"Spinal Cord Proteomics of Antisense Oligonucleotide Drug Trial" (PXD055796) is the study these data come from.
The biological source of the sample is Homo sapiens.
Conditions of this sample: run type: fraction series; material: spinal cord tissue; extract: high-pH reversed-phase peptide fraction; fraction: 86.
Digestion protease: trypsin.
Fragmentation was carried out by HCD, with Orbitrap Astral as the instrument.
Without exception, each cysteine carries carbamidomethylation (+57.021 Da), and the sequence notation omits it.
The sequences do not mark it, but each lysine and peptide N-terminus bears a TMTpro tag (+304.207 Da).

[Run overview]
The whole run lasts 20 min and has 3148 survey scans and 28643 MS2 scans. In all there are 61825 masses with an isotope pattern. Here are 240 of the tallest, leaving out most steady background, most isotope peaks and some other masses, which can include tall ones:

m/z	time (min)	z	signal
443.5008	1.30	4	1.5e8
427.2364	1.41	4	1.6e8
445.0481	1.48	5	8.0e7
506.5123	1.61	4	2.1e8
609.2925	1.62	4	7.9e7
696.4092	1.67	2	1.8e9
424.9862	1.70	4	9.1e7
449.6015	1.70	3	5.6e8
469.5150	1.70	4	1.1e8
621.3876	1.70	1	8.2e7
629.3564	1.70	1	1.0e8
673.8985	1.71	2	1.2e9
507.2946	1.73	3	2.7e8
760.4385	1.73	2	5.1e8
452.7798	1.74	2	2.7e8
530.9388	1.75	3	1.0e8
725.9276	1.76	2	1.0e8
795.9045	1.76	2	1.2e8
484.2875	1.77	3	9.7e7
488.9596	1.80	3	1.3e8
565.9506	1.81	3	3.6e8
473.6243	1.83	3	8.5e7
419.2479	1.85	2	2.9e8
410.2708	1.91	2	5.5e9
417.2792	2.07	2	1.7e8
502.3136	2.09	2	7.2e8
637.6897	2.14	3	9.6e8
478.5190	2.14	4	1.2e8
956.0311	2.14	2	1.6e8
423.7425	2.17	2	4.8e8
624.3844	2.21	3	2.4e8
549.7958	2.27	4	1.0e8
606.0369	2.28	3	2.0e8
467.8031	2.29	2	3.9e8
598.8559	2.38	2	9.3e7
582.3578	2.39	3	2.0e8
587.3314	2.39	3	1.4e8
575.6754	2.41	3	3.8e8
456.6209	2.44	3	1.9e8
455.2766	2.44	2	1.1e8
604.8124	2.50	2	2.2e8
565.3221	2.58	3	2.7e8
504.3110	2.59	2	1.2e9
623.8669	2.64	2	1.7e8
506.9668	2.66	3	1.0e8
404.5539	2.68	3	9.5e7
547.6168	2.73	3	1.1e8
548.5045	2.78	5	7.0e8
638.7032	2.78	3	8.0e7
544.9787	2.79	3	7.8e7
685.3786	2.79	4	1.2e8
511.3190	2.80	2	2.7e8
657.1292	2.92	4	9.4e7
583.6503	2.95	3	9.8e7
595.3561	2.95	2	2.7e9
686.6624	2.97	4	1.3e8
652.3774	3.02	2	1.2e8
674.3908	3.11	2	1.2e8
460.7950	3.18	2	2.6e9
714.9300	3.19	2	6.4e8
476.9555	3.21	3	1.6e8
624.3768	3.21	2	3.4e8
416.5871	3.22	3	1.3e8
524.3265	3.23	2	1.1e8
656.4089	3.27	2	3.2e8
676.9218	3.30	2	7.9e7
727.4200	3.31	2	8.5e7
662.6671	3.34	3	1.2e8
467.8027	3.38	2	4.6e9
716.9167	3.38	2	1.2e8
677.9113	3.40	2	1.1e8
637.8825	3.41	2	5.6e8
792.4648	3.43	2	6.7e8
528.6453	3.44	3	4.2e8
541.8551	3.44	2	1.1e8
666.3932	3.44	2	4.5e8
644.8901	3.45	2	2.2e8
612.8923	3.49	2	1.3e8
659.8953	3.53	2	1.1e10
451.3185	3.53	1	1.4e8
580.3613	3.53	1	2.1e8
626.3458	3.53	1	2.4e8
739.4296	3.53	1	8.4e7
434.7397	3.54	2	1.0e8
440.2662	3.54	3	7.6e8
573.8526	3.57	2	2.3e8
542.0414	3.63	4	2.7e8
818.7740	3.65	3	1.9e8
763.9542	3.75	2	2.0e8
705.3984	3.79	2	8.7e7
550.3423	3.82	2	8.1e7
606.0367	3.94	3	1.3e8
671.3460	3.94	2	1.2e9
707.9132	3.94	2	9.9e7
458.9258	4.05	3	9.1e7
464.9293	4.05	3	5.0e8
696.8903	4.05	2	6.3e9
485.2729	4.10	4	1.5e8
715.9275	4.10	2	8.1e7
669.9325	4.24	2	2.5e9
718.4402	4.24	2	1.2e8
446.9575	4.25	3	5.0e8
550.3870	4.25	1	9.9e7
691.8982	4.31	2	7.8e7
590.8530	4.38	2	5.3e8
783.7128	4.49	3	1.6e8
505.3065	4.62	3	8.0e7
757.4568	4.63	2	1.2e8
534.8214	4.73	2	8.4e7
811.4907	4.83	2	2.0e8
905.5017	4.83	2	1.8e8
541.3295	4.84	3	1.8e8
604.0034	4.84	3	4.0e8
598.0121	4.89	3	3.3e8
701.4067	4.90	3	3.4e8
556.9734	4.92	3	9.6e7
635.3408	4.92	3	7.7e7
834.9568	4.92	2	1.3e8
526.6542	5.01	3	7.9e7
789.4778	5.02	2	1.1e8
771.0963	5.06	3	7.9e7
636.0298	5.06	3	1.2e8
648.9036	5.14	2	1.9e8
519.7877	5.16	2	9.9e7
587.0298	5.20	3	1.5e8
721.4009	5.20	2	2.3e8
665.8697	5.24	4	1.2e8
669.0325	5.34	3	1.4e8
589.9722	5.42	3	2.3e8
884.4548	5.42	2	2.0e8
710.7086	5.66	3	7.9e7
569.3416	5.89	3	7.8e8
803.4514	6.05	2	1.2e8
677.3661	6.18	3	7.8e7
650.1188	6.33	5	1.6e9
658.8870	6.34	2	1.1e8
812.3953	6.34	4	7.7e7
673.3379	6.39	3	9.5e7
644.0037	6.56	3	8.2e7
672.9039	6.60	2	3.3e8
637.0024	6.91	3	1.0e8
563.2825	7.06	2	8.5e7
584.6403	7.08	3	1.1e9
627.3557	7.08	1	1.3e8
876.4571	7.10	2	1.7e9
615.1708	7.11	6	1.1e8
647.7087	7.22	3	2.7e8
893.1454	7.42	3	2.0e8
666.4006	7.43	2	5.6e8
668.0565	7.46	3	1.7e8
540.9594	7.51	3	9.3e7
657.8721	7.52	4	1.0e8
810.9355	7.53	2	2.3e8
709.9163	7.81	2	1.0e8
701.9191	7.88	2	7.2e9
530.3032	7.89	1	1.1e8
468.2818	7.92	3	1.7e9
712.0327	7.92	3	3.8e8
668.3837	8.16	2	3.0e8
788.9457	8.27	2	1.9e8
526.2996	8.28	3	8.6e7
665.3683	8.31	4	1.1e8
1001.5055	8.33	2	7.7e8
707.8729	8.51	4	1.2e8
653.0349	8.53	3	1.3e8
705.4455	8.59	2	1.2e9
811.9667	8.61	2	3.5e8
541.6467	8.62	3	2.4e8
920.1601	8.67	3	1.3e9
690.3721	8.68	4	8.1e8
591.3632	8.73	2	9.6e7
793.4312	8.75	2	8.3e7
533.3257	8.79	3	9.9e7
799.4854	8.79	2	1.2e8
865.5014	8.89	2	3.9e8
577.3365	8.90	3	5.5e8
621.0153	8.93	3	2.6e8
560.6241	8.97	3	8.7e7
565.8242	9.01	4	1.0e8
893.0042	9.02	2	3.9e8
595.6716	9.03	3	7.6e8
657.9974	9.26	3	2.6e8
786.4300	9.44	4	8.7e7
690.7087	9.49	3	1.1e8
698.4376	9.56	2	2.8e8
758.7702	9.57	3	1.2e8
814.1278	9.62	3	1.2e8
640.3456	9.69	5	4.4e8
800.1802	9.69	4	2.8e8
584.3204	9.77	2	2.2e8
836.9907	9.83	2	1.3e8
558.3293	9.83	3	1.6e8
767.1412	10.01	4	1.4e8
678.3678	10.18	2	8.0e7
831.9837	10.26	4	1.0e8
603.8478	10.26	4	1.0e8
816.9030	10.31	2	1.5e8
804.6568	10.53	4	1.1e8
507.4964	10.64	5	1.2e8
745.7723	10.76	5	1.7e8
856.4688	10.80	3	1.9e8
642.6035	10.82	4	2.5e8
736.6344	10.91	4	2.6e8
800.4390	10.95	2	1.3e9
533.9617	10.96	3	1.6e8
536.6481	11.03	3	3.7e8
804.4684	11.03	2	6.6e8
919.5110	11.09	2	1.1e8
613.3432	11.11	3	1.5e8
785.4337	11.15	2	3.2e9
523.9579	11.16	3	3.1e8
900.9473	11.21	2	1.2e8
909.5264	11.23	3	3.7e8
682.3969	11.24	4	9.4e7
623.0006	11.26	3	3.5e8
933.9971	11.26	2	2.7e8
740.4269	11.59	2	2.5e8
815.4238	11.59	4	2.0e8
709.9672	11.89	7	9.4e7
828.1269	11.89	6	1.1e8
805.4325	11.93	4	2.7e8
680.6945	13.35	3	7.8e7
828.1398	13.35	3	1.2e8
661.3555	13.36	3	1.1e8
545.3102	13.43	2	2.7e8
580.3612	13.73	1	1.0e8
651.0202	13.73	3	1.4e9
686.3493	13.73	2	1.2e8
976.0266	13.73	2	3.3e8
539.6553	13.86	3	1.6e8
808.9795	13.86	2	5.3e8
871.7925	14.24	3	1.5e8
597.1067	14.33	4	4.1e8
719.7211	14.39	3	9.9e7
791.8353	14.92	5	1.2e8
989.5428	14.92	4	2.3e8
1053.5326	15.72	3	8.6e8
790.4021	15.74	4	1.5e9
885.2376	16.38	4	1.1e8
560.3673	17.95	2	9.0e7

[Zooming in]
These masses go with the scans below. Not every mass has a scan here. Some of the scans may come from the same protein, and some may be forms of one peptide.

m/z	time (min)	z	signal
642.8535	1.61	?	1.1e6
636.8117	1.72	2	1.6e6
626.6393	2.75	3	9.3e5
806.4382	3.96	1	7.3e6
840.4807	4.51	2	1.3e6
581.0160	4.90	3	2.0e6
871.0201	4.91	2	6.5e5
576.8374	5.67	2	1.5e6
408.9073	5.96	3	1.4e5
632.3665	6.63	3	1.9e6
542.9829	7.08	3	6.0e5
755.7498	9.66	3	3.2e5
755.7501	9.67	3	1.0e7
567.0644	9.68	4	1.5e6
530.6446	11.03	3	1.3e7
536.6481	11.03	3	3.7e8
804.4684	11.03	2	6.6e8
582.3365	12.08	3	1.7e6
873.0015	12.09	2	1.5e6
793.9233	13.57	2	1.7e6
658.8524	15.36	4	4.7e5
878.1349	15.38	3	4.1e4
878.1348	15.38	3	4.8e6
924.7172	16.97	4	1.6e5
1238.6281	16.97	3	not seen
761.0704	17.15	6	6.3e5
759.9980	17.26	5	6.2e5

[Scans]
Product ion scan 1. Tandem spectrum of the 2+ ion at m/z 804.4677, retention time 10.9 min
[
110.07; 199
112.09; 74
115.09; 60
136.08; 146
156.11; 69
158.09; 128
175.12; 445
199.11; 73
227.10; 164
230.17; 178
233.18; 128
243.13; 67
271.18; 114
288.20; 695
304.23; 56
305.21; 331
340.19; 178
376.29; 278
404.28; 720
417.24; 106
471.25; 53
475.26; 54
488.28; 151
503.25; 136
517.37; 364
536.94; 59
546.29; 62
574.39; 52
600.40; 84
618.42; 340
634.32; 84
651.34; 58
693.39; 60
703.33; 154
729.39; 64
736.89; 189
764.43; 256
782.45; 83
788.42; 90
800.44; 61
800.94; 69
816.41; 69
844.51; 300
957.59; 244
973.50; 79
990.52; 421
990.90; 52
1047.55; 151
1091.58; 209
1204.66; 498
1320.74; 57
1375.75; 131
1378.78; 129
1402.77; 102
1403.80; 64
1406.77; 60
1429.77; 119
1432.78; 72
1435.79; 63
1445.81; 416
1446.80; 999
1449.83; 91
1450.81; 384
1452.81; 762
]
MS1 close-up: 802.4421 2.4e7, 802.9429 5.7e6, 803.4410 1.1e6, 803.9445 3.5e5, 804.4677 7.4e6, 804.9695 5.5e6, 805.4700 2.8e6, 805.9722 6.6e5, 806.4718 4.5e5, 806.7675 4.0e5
Best hit: VLTPELYAELR - very high
Ions assigned:
404.28 → b1
288.20 → y2
1204.66 → y10
175.12 → y1
990.52 → y8
517.37 → b2
618.42 → b3
305.21 → whole tag
844.51 → b5
376.29 → a1
764.43 → y6
957.59 → b6
340.19 → internal PEL
227.10 → internal PE
703.33 → internal PELYAE
488.28 → y4
136.08 → imm. Y
503.25 → internal PELY
158.09 → y1-NH3
271.18 → y2-NH3
417.24 → y3
600.40 → b3-H2O
634.32 → y5-NH3
973.50 → y8-NH3
112.09 → imm. R-NH3
199.11 → internal TP
243.13 → internal EL
546.29 → y9++
651.34 → y5
1320.74 → b9
471.25 → y4-NH3

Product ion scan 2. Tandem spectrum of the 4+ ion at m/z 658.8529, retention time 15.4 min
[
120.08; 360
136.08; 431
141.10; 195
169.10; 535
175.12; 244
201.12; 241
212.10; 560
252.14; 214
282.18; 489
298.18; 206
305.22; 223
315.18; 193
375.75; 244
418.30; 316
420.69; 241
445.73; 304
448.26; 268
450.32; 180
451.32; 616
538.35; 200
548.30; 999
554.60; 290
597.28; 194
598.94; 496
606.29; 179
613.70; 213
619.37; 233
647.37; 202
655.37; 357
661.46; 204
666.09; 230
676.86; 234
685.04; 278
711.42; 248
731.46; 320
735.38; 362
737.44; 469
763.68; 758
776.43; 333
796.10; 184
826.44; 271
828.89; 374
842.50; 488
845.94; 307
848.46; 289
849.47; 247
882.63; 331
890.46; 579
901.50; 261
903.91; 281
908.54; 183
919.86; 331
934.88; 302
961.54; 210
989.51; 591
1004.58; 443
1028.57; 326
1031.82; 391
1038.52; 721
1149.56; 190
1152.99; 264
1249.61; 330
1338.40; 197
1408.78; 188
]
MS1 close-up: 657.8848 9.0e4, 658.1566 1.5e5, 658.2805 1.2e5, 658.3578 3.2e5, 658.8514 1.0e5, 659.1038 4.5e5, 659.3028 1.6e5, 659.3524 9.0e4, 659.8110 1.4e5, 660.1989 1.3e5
Best hit: ENVQDVLPALPNPDDYFLLR - high
Ions assigned:
548.30 → b2
1038.52 → y8
989.51 → b6
890.46 → b5
282.18 → internal LPA
136.08 → imm. Y
120.08 → imm. F
1249.61 → y10
826.44 → y6
711.42 → y5
175.12 → y1
619.37 → a3
647.37 → b3

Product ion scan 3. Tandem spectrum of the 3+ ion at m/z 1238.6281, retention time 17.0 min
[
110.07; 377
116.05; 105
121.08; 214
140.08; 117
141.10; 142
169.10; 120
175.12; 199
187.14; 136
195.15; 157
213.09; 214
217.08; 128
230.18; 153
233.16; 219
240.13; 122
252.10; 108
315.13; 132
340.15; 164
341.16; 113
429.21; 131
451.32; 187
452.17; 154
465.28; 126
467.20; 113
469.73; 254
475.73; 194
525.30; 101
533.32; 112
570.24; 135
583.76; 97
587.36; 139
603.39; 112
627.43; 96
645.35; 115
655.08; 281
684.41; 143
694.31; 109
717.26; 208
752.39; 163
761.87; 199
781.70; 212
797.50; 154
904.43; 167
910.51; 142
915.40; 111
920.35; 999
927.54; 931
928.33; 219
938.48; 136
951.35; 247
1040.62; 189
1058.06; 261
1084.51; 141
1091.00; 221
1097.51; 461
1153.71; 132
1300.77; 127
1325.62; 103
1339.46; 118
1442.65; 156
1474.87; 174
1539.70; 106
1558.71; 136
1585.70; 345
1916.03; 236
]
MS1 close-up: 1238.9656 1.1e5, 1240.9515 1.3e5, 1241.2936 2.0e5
Best hit: QMSTSEELDEMP[Oxidation]VPDSESVFIIPGSVLLWR selected as M+2 - low; or QMSTSEELDEMPVP[Oxidation]DSESVFIIPGSVLLWR selected as M+2 - low; or QMSTSEELDEM[Oxidation]PVPDSESVFIIPGSVLLWR selected as M+2 - very low
Ions assigned (top candidate):
927.54 → y8
1097.51 → b7
1585.70 → b11
175.12 → y1
1040.62 → y9
752.39 → b4
910.51 → y8-NH3
587.36 → y4
1153.71 → y10
1300.77 → y11
1325.62 → b9

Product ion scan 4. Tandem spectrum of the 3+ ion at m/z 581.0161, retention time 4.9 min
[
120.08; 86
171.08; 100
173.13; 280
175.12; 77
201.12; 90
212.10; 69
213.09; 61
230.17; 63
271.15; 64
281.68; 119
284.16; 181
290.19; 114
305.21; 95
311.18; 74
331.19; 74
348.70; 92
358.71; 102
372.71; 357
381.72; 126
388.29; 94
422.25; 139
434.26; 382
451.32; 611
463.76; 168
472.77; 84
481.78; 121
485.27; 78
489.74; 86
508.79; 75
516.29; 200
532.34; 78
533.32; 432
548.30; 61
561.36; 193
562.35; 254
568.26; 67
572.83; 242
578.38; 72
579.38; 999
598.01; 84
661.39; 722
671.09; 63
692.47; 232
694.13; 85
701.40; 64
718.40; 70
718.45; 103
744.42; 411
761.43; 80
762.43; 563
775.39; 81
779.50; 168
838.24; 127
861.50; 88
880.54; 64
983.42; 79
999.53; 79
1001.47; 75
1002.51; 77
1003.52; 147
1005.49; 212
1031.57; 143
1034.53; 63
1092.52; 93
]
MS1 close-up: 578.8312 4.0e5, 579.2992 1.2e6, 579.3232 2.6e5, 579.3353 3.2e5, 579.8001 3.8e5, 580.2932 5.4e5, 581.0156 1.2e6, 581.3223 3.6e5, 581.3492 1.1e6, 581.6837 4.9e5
Best hit: EVQTVTSIQK - very high
Ions assigned:
579.38 → y2
661.39 → b3
451.32 → y1
762.43 → b4
533.32 → b2
744.42 → b4-H2O
434.26 → b1
173.13 → internal TV-CO
562.35 → y2-NH3
692.47 → y3
779.50 → y4
1031.57 → b7-H2O
281.68 → y2-NH3++
290.19 → y2++
305.21 → whole tag
201.12 → internal TV
861.50 → b5
880.54 → y5

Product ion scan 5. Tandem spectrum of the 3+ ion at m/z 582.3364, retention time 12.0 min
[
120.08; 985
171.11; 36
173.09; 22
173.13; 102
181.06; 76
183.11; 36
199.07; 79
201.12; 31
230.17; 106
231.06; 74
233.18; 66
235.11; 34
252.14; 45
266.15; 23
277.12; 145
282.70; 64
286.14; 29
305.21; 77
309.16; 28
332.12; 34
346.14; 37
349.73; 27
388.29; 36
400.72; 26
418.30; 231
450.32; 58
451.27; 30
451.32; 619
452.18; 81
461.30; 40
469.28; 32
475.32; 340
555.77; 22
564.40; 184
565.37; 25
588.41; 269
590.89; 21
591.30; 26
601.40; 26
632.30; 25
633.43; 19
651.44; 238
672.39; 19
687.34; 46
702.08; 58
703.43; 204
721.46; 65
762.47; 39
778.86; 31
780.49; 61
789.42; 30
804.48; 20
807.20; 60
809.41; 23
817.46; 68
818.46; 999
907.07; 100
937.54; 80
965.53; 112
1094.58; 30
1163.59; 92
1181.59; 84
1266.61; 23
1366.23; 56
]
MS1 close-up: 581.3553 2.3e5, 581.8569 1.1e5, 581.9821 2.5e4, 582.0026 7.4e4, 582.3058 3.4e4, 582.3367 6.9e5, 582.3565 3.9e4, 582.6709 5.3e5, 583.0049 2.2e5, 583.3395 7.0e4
Best hit: LGLDDFESLK - very high
Ions assigned:
818.46 → b5
120.08 → imm. F
451.32 → y1
475.32 → b2
588.41 → b3
651.44 → y3
418.30 → b1
703.43 → b4
564.40 → y2
277.12 → internal FE
965.53 → b6
173.13 → internal SL-CO
1163.59 → b8-H2O
1181.59 → b8
937.54 → a6
305.21 → whole tag
231.06 → internal DD
282.70 → y2++
780.49 → y4
762.47 → y4-H2O
171.11 → internal GL
183.11 → internal SL-H2O
201.12 → internal SL
1094.58 → b7
286.14 → internal GLD
633.43 → y3-H2O

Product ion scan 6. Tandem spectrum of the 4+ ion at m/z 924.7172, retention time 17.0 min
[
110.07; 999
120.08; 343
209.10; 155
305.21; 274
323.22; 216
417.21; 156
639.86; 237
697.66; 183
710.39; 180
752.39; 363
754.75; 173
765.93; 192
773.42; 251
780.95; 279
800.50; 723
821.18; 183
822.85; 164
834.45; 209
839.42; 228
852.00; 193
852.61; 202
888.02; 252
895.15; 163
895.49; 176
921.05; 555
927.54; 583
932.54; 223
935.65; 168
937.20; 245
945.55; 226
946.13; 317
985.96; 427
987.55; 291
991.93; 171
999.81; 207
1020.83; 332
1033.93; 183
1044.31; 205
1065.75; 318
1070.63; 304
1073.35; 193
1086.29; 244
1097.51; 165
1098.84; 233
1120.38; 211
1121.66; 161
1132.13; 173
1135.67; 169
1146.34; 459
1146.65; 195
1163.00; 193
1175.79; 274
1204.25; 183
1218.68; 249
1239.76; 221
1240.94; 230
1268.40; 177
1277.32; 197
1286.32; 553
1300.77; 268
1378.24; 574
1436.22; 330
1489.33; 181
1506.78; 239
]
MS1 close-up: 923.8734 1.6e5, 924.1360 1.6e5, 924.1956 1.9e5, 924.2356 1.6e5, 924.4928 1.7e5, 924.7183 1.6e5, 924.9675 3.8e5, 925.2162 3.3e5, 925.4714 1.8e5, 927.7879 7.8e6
Best hit: QMSTSEELDEMPVPDSESVFIIPGSVLLWR - low
Ions assigned:
927.54 → y8
752.39 → b4
120.08 → imm. F
305.21 → whole tag
1300.77 → y11
839.42 → b5
1097.51 → b7

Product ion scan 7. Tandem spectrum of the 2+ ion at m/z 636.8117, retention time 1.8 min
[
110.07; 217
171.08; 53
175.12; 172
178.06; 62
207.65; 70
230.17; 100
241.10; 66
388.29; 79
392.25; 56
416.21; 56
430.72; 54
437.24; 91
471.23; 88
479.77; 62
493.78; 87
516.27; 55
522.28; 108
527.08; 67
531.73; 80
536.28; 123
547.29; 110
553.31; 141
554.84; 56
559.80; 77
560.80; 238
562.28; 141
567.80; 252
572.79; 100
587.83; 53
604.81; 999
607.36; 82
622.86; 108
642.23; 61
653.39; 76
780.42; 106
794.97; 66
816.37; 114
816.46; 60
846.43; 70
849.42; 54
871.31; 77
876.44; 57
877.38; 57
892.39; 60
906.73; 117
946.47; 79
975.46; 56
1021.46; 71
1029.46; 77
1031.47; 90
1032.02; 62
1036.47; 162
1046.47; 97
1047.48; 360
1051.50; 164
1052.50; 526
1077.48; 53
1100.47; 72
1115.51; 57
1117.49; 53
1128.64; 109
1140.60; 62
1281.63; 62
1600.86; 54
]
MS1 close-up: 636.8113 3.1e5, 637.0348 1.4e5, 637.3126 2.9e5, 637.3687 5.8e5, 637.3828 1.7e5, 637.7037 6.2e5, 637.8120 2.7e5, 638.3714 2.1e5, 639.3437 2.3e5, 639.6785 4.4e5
Best hit: none found

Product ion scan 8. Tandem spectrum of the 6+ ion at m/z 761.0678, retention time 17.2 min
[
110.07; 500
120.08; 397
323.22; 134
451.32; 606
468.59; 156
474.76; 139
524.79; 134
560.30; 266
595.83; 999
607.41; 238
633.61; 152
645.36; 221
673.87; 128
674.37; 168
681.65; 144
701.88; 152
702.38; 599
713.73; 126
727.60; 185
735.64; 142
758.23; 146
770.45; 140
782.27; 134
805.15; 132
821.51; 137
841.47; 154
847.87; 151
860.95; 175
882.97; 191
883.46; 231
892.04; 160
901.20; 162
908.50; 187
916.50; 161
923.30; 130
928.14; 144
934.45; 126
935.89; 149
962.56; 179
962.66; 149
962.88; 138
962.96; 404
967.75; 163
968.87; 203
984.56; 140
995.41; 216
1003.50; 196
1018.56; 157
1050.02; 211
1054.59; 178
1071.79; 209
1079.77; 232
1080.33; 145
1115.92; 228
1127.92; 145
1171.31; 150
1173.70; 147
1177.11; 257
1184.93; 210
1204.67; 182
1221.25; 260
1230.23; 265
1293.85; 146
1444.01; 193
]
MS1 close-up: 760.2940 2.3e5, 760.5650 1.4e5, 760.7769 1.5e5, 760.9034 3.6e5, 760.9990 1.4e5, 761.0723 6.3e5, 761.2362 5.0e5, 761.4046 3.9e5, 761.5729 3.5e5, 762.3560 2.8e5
Best hit: RGTGGVDTAAVGGVFDVSN[Deamidated]ADRLGFSEVELVQMVVDGVK selected as M+1 - low; or RGTGGVDTAAVGGVFDVSNADRLGFSEVELVQ[Deamidated]MVVDGVK selected as M+1 - very low; or RGTGGVDTAAVGGVFDVSNADRLGFSEVELVQMVVDGVK selected as M+2 - very low
Ions assigned (top candidate):
595.83 → b10++
451.32 → y1
702.38 → b13++
120.08 → imm. F
560.30 → b9++
607.41 → y3
883.46 → b16++ iso1
645.36 → b11++
882.97 → b16++
674.37 → b12++ iso1
1127.92 → b31+++
821.51 → y5
524.79 → b8++
673.87 → b12++

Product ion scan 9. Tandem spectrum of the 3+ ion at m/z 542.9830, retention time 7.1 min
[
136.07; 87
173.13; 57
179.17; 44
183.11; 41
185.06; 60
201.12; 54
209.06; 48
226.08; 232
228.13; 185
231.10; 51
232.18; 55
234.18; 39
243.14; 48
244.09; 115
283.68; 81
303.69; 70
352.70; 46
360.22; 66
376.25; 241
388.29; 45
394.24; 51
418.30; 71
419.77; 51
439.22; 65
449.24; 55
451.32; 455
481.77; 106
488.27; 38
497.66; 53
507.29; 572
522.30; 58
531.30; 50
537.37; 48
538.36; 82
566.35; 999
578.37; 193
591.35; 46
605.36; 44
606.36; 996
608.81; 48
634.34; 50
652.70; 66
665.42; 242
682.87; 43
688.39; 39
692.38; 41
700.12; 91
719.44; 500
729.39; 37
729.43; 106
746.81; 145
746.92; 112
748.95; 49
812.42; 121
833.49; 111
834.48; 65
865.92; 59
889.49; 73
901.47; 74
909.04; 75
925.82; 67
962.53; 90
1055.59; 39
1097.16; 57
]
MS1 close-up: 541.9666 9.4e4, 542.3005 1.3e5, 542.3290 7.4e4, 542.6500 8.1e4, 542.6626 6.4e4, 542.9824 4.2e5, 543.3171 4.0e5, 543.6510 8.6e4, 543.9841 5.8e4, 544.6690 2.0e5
Best hit: AMVLNEVDK - very high
Ions assigned:
566.35 → y2
606.36 → b3
507.29 → b2
719.44 → b4
451.32 → y1
665.42 → y3
376.25 → b1
226.08 → internal NE-H2O
578.37 → a3
228.13 → internal LN
244.09 → internal NE
833.49 → b5
962.53 → b6
283.68 → y2++

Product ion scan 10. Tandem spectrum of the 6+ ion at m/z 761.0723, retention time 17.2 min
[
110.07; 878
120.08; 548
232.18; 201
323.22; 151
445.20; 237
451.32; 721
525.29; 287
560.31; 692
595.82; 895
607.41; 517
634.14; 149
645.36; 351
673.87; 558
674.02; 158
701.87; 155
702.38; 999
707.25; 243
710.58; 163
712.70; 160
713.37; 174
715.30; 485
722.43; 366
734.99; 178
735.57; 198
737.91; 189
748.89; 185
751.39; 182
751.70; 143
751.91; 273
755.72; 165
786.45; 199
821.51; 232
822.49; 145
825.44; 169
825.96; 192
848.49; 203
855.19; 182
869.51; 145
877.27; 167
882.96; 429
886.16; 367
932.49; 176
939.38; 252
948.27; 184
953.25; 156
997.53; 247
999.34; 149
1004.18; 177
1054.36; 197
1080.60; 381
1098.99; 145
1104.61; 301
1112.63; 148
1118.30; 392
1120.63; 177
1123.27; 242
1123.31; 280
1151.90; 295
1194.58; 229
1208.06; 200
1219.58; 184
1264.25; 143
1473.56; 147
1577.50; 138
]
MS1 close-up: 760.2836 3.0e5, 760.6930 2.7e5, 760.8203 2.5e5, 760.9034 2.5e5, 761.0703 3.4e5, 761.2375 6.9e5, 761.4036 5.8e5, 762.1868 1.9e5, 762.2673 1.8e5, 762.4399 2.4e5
Best hit: RGTGGVDTAAVGGVFDVSNADRLGFSEVELVQMVVDGVK selected as M+2 - moderate; or RGTGGVDTAAVGGVFDVSN[Deamidated]ADRLGFSEVELVQMVVDGVK selected as M+1 - very low
Ions assigned (top candidate):
702.38 → b13++
595.82 → b10++
451.32 → y1
560.31 → b9++
673.87 → b12++
120.08 → imm. F
607.41 → y3
882.96 → b16++
722.43 → y4
645.36 → b11++
751.91 → b14++
821.51 → y5
932.49 → b17++
825.44 → b15++

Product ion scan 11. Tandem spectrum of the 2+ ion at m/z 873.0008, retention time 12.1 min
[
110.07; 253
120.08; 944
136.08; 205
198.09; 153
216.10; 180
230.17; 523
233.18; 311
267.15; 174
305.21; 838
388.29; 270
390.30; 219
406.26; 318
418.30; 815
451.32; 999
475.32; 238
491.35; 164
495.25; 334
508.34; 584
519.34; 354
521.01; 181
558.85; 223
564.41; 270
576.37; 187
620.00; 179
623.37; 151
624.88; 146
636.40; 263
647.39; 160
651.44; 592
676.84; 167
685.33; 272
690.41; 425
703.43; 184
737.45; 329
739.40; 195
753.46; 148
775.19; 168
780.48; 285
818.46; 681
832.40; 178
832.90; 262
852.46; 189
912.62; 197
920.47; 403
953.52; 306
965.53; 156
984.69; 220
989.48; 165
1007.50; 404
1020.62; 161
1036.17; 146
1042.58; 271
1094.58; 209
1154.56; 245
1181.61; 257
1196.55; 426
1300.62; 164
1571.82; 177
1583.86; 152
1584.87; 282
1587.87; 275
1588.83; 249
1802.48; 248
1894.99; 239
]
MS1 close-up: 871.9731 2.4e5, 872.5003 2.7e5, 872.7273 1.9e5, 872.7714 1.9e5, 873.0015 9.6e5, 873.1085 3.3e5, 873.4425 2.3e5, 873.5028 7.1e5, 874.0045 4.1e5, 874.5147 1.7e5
The same neutral mass as scan 5, in a different charge state and at about the same time. Recurring here: that scan's b5, b6, b7, b8, y1, y2, y3 and y4.
Best hit: LGLDDFESLK - very high
Ions assigned:
451.32 → y1
120.08 → imm. F
305.21 → whole tag
418.30 → b1
818.46 → b5
651.44 → y3
780.48 → y4
1042.58 → y6
564.41 → y2
1181.61 → b8
475.32 → b2
390.30 → a1
1094.58 → b7
703.43 → b4
965.53 → b6

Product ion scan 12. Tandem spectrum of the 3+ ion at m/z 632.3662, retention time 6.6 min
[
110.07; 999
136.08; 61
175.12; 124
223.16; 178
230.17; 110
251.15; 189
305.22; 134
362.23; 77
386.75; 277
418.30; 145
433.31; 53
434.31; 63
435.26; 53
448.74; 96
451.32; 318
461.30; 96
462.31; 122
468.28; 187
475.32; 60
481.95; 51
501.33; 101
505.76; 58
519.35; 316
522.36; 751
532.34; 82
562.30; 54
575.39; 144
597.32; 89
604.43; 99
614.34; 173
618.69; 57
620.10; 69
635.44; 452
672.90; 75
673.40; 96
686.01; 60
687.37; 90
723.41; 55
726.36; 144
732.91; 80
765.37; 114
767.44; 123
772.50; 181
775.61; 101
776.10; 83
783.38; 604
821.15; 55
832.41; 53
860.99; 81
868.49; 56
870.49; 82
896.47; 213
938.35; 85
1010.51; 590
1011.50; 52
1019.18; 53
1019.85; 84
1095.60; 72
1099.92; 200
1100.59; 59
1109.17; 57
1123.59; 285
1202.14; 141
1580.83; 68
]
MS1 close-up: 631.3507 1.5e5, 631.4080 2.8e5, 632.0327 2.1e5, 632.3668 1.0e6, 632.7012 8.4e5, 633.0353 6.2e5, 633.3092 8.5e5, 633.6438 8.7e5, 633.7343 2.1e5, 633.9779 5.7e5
Best hit: YEEGINIHLAK - very high
Ions assigned:
110.07 → imm. H
522.36 → y2
783.38 → b4
1010.51 → b6
635.44 → y3
451.32 → y1
1123.59 → b7
386.75 → y4++
896.47 → b5
251.15 → internal IH
468.28 → b1
772.50 → y4
223.16 → internal IH-CO
726.36 → b3
305.22 → whole tag
765.37 → b4-H2O
687.37 → b9++
597.32 → b2
1095.60 → a7
136.08 → imm. Y
433.31 → y1-H2O

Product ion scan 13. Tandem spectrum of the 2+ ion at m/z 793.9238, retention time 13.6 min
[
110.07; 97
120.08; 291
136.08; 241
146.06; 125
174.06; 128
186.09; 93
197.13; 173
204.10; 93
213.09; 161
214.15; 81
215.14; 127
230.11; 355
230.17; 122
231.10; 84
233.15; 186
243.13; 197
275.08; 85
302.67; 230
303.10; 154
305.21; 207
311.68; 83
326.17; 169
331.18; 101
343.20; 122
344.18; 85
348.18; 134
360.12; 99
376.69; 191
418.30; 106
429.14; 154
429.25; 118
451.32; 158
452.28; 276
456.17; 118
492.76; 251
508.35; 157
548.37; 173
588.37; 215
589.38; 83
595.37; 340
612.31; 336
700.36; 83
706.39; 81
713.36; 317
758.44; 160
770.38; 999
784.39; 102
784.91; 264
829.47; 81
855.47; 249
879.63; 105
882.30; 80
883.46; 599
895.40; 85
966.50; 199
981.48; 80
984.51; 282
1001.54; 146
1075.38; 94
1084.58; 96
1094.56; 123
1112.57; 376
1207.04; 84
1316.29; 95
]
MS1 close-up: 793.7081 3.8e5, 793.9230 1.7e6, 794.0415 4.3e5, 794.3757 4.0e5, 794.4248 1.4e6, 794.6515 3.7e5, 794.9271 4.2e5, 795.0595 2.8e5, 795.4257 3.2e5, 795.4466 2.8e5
Best hit: FCTGLTQIETL - very high
Ions assigned:
770.38 → b4
883.46 → b5
1112.57 → b7
612.31 → b2
713.36 → b3
120.08 → imm. F
984.51 → b6
452.28 → b1
784.91 → precursor-H2O++
855.47 → a5
305.21 → whole tag
966.50 → b6-H2O
233.15 → y2
215.14 → y2-H2O
1094.56 → b7-H2O
343.20 → internal LTQ
1084.58 → a7
344.18 → y3-H2O

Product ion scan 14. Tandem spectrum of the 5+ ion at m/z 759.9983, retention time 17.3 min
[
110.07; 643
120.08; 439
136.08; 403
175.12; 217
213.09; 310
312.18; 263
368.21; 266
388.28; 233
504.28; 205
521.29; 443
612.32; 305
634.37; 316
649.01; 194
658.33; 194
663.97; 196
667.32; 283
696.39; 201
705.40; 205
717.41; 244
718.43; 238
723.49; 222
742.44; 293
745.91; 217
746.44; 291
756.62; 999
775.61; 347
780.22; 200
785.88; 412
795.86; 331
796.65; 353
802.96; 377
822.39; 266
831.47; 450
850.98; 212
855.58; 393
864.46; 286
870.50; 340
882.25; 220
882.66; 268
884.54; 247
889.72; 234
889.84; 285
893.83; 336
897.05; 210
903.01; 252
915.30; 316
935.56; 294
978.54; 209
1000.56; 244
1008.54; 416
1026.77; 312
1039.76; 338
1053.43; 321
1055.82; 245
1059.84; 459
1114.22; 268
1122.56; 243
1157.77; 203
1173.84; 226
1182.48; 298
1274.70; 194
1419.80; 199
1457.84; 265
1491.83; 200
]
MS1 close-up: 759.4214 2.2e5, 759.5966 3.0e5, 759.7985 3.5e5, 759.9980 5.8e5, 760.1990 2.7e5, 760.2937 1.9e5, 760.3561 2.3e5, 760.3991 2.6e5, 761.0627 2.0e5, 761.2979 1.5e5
Best hit: DTLTEEETQFYISETVLAIDAIHQLGFIHR selected as M+2 - high
Ions assigned:
110.07 → imm. H
521.29 → b2
120.08 → imm. F
136.08 → imm. Y
870.50 → y7
634.37 → b3
612.32 → y5-NH3
742.44 → y6
864.46 → b5
312.18 → y2
717.41 → b4-H2O
1122.56 → b7
175.12 → y1
745.91 → y13++
504.28 → y8++
1419.80 → y12

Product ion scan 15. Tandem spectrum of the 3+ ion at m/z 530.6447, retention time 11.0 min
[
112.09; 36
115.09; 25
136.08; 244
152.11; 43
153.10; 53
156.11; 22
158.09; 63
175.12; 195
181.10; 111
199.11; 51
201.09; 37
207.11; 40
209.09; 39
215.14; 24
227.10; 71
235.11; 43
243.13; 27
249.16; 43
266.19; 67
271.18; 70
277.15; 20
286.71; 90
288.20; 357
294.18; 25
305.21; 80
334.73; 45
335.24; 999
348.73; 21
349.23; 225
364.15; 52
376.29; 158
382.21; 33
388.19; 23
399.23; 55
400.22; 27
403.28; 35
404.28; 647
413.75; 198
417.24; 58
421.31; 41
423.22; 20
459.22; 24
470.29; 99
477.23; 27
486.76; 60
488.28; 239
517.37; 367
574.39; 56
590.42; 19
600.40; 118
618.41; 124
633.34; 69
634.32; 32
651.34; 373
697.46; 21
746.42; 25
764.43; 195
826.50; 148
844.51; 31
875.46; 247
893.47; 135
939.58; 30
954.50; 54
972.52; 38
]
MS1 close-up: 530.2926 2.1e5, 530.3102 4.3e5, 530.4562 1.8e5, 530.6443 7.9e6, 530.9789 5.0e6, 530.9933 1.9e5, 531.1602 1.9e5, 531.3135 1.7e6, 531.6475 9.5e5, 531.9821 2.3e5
Compared with scan 1, the neutral mass is about 18.01 Da lighter. The peaks in common include scan 1's b2, b3, y1, y2, y3, y4, y5 and y6. Moved by the same mass: scan 1's b5 to 826.50, b6 to 939.58, y8 to 972.52.
Best hit: VLTPE[Dehydrated]LYAELR - low
Ions assigned:
404.28 → b1
651.34 → y5
517.37 → b2
288.20 → y2
875.46 → y7
136.08 → imm. Y
488.28 → y4
175.12 → y1
764.43 → y6
376.29 → a1
826.50 → b5
618.41 → b3
600.40 → b3-H2O
181.10 → internal PE[Dehydrated]-CO
305.21 → whole tag
271.18 → y2-NH3
633.34 → y5-H2O
158.09 → y1-NH3
486.76 → y8++
417.24 → y3
399.23 → y3-H2O
954.50 → y8-H2O
364.15 → internal YAE
199.11 → internal TP
249.16 → internal LY-CO
235.11 → internal YA
207.11 → internal YA-CO
209.09 → internal PE[Dehydrated]
972.52 → y8
201.09 → internal AE
112.09 → imm. R-NH3
634.32 → y5-NH3
939.58 → b6
400.22 → y3-NH3
243.13 → internal EL
477.23 → internal LYAE
746.42 → y6-H2O
215.14 → internal LT
459.22 → internal E[Dehydrated]LYA
388.19 → internal E[Dehydrated]LY
697.46 → b4-H2O
423.22 → internal LTPE[Dehydrated]
277.15 → internal LY
590.42 → a3

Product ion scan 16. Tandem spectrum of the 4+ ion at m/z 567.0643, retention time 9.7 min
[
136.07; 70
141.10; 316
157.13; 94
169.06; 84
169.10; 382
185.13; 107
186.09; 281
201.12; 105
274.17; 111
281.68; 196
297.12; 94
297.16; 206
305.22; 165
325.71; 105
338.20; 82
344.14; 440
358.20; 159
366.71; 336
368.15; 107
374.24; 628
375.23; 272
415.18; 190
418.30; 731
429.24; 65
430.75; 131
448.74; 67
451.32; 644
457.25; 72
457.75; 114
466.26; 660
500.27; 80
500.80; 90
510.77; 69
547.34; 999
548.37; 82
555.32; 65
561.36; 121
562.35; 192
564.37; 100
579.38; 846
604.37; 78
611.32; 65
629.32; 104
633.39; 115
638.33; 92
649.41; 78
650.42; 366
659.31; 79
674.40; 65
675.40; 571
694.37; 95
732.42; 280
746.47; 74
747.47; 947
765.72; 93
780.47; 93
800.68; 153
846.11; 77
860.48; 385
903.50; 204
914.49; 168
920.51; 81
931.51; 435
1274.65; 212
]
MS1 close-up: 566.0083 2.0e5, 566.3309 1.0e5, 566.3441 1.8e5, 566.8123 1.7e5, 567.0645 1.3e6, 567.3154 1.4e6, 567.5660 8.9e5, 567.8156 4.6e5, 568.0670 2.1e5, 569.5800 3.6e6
Best hit: LEQGQAIDDLMPAQK - very high
Ions assigned:
547.34 → b2
747.47 → y4
579.38 → y2
418.30 → b1
451.32 → y1
374.24 → y4++
675.40 → b3
344.14 → internal IDD
931.51 → b6
860.48 → b5
169.10 → internal PA
650.42 → y3
141.10 → internal PA-CO
186.09 → internal QG
732.42 → b4
1274.65 → b9
297.16 → internal PAQ
281.68 → y2-NH3++
562.35 → y2-NH3
415.18 → internal AIDD
914.49 → b6-NH3
561.36 → y2-H2O
633.39 → y3-NH3
185.13 → internal AI
325.71 → y3++
157.13 → internal AI-CO
611.32 → y8++

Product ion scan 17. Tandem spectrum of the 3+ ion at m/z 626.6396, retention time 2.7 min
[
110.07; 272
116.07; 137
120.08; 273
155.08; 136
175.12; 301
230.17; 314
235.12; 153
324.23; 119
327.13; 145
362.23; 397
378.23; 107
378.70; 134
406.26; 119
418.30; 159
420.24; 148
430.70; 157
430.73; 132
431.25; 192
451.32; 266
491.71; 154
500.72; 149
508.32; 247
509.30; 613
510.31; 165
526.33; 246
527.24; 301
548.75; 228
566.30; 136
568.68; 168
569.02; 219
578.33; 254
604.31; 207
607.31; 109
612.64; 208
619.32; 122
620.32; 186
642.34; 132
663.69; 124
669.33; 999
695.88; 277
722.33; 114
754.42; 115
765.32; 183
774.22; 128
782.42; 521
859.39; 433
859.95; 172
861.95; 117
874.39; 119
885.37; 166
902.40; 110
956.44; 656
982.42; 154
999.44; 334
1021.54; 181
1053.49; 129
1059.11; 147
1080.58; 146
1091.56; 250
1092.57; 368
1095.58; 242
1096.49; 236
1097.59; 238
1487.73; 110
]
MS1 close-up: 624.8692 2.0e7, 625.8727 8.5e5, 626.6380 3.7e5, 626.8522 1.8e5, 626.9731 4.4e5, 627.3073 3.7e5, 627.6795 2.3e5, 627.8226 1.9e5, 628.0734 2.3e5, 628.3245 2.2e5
Best hit: GFCLPPHCSR[Deamidated]GER - high
Ions assigned:
669.33 → b3
509.30 → b2
782.42 → b4
362.23 → b1
999.44 → y8
175.12 → y1
120.08 → imm. F
110.07 → imm. H
1096.49 → y9
548.75 → y9++
765.32 → y6
885.37 → y7-NH3
491.71 → y8-NH3++
982.42 → y8-NH3
754.42 → a4

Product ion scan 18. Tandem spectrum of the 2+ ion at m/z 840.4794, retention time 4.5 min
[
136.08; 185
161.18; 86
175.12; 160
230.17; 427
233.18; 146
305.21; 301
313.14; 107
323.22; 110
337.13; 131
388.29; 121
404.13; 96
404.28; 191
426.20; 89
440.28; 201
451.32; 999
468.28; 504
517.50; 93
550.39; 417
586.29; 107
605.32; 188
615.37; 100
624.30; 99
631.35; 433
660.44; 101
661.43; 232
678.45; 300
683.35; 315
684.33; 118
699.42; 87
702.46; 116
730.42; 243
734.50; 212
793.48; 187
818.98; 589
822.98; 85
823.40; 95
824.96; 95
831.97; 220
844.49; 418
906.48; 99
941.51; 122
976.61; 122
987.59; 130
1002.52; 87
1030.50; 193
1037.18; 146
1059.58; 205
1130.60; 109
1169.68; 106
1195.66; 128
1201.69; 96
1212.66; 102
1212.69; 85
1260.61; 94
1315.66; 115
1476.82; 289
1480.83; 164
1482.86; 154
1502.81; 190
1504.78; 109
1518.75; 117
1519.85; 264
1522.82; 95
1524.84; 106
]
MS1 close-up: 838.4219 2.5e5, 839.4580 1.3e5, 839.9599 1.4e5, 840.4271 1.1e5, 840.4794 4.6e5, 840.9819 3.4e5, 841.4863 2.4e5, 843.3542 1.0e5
Best hit: YYVR[Deamidated]DQVK - high
Ions assigned:
451.32 → y1
468.28 → b1
631.35 → b2
550.39 → y2
305.21 → whole tag
678.45 → y3
730.42 → b3
661.43 → y3-NH3
831.97 → precursor-NH3++
440.28 → a1
793.48 → y4
136.08 → imm. Y
1195.66 → y7-NH3
1130.60 → b6
660.44 → y3-H2O
1002.52 → b5
1212.69 → y7

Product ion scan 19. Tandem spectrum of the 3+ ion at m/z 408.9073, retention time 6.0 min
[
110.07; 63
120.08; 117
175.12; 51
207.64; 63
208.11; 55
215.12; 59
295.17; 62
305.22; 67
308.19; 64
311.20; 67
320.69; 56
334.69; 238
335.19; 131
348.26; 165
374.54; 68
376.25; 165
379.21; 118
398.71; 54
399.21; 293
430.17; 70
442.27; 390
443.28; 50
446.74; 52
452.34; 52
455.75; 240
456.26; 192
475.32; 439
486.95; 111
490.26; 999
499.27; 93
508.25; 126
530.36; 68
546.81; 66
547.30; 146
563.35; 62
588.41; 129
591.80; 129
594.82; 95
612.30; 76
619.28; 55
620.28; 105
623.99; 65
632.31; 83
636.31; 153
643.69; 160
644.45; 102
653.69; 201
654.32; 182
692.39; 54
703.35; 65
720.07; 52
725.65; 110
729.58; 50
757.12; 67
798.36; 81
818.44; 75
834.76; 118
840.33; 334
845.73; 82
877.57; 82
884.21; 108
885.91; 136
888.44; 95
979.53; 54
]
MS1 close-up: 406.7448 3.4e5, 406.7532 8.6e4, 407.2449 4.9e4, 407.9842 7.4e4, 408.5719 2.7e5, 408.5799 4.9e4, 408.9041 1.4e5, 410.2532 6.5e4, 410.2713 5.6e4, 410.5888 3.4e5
Best hit: AVLQEFGR selected as M+1 - very high
Ions assigned:
475.32 → b2
376.25 → b1
348.26 → a1
636.31 → y5
588.41 → b3
508.25 → y4
379.21 → y3
120.08 → imm. F
620.28 → y5-NH3 iso1
305.22 → whole tag
215.12 → y2-NH3
619.28 → y5-NH3
175.12 → y1

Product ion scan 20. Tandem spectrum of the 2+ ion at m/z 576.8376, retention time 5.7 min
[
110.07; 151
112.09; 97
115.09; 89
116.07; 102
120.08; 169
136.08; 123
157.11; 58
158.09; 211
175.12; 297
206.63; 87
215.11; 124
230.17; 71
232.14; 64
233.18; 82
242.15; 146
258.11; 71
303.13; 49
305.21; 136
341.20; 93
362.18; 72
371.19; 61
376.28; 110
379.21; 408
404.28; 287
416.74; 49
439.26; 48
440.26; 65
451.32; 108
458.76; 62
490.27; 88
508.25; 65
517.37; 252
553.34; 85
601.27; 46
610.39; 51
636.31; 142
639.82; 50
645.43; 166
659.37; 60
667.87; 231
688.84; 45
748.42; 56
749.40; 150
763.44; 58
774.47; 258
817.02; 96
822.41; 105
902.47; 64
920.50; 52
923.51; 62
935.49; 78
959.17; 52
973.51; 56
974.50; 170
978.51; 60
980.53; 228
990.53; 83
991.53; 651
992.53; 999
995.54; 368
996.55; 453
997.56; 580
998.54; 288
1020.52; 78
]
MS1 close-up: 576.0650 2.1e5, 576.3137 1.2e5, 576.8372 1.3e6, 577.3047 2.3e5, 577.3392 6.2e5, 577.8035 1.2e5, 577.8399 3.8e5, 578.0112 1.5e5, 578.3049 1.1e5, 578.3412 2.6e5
Best hit: VLQEFGR - very high
Ions assigned:
379.21 → y3
175.12 → y1
404.28 → b1
774.47 → b4
517.37 → b2
158.09 → y1-NH3
120.08 → imm. F
645.43 → b3
749.40 → y6
636.31 → y5
305.21 → whole tag
215.11 → y2-NH3
376.28 → a1
112.09 → imm. R-NH3
362.18 → y3-NH3
508.25 → y4
232.14 → y2
371.19 → internal LQE
157.11 → y1-H2O

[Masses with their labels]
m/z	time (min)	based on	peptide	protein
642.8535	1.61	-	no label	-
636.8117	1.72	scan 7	no label	-
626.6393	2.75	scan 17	GFCLPPHCSR[Deamidated]GER	CKB
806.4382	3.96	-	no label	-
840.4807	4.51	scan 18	YYVR[Deamidated]DQVK	SEC14L2
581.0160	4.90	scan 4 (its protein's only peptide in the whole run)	EVQTVTSIQK	NEMF (rests on one peptide)
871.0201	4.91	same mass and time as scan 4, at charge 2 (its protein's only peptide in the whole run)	EVQTVTSIQK	NEMF (rests on one peptide)
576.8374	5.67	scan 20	VLQEFGR	DHRS7
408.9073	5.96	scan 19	AVLQEFGR selected as M+1	DHRS7
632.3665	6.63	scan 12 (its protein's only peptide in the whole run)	YEEGINIHLAK	CSTF3 (rests on one peptide)
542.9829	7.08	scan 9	AMVLNEVDK	OSBPL1A
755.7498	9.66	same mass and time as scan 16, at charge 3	LEQGQAIDDLMPAQK	CKB
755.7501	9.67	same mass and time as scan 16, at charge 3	LEQGQAIDDLMPAQK	CKB
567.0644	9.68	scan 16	LEQGQAIDDLMPAQK	CKB
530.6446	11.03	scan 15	VLTPE[Dehydrated]LYAELR (uncertain)	CKB, if the peptide is right
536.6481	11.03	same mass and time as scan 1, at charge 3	VLTPELYAELR	CKB
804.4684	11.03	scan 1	VLTPELYAELR	CKB
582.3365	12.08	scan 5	LGLDDFESLK	STK38L
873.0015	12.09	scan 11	LGLDDFESLK	STK38L
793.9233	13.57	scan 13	FCTGLTQIETL	CKB
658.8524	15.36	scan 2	ENVQDVLPALPNPDDYFLLR	SEC14L2 (or a close relative)
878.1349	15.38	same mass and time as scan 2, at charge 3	ENVQDVLPALPNPDDYFLLR	SEC14L2 (or a close relative)
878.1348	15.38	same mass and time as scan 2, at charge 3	ENVQDVLPALPNPDDYFLLR	SEC14L2 (or a close relative)
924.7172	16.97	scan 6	QMSTSEELDEMPVPDSESVFIIPGSVLLWR (uncertain)	OSBPL1A, if the peptide is right
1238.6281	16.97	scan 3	QMSTSEELDEMP[Oxidation]VPDSESVFIIPGSVLLWR selected as M+2 (site uncertain)	OSBPL1A
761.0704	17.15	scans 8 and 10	RGTGGVDTAAVGGVFDVSNADRLGFSEVELVQMVVDGVK selected as M+2 (uncertain)	CKB
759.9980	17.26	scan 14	DTLTEEETQFYISETVLAIDAIHQLGFIHR selected as M+2	STK38L

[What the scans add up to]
- Scans 1, 8, 10, 13, 16 and 17: 5 peptides of Creatine kinase B-type (CKB, P12277). These scans cover residues 33-43, 139-151, 253-263, 320-358 and 367-381 of its 381 residues. Scan 15 may belong here too.
- Scans 2 and 18: 2 peptides of SEC14-like protein 2 (SEC14L2, O76054). These scans cover residues 21-40 and 268-275 of its 403 residues. 1 of the peptides could also come from a close relative.
- Scans 3 and 9: 2 peptides of Oxysterol-binding protein-related protein 1 (OSBPL1A, Q9BXW6). These scans cover residues 806-835 and 853-861 of its 950 residues. Scan 6 may belong here too.
- Scans 5, 11 and 14: 2 peptides of Serine/threonine-protein kinase 38-like (STK38L, Q9Y2H1). These scans cover residues 85-94 and 183-212 of its 464 residues.
- Scans 19 and 20: 2 peptides of Dehydrogenase/reductase SDR family member 7 (DHRS7, Q9Y394). These scans cover residues 124-131 of its 339 residues.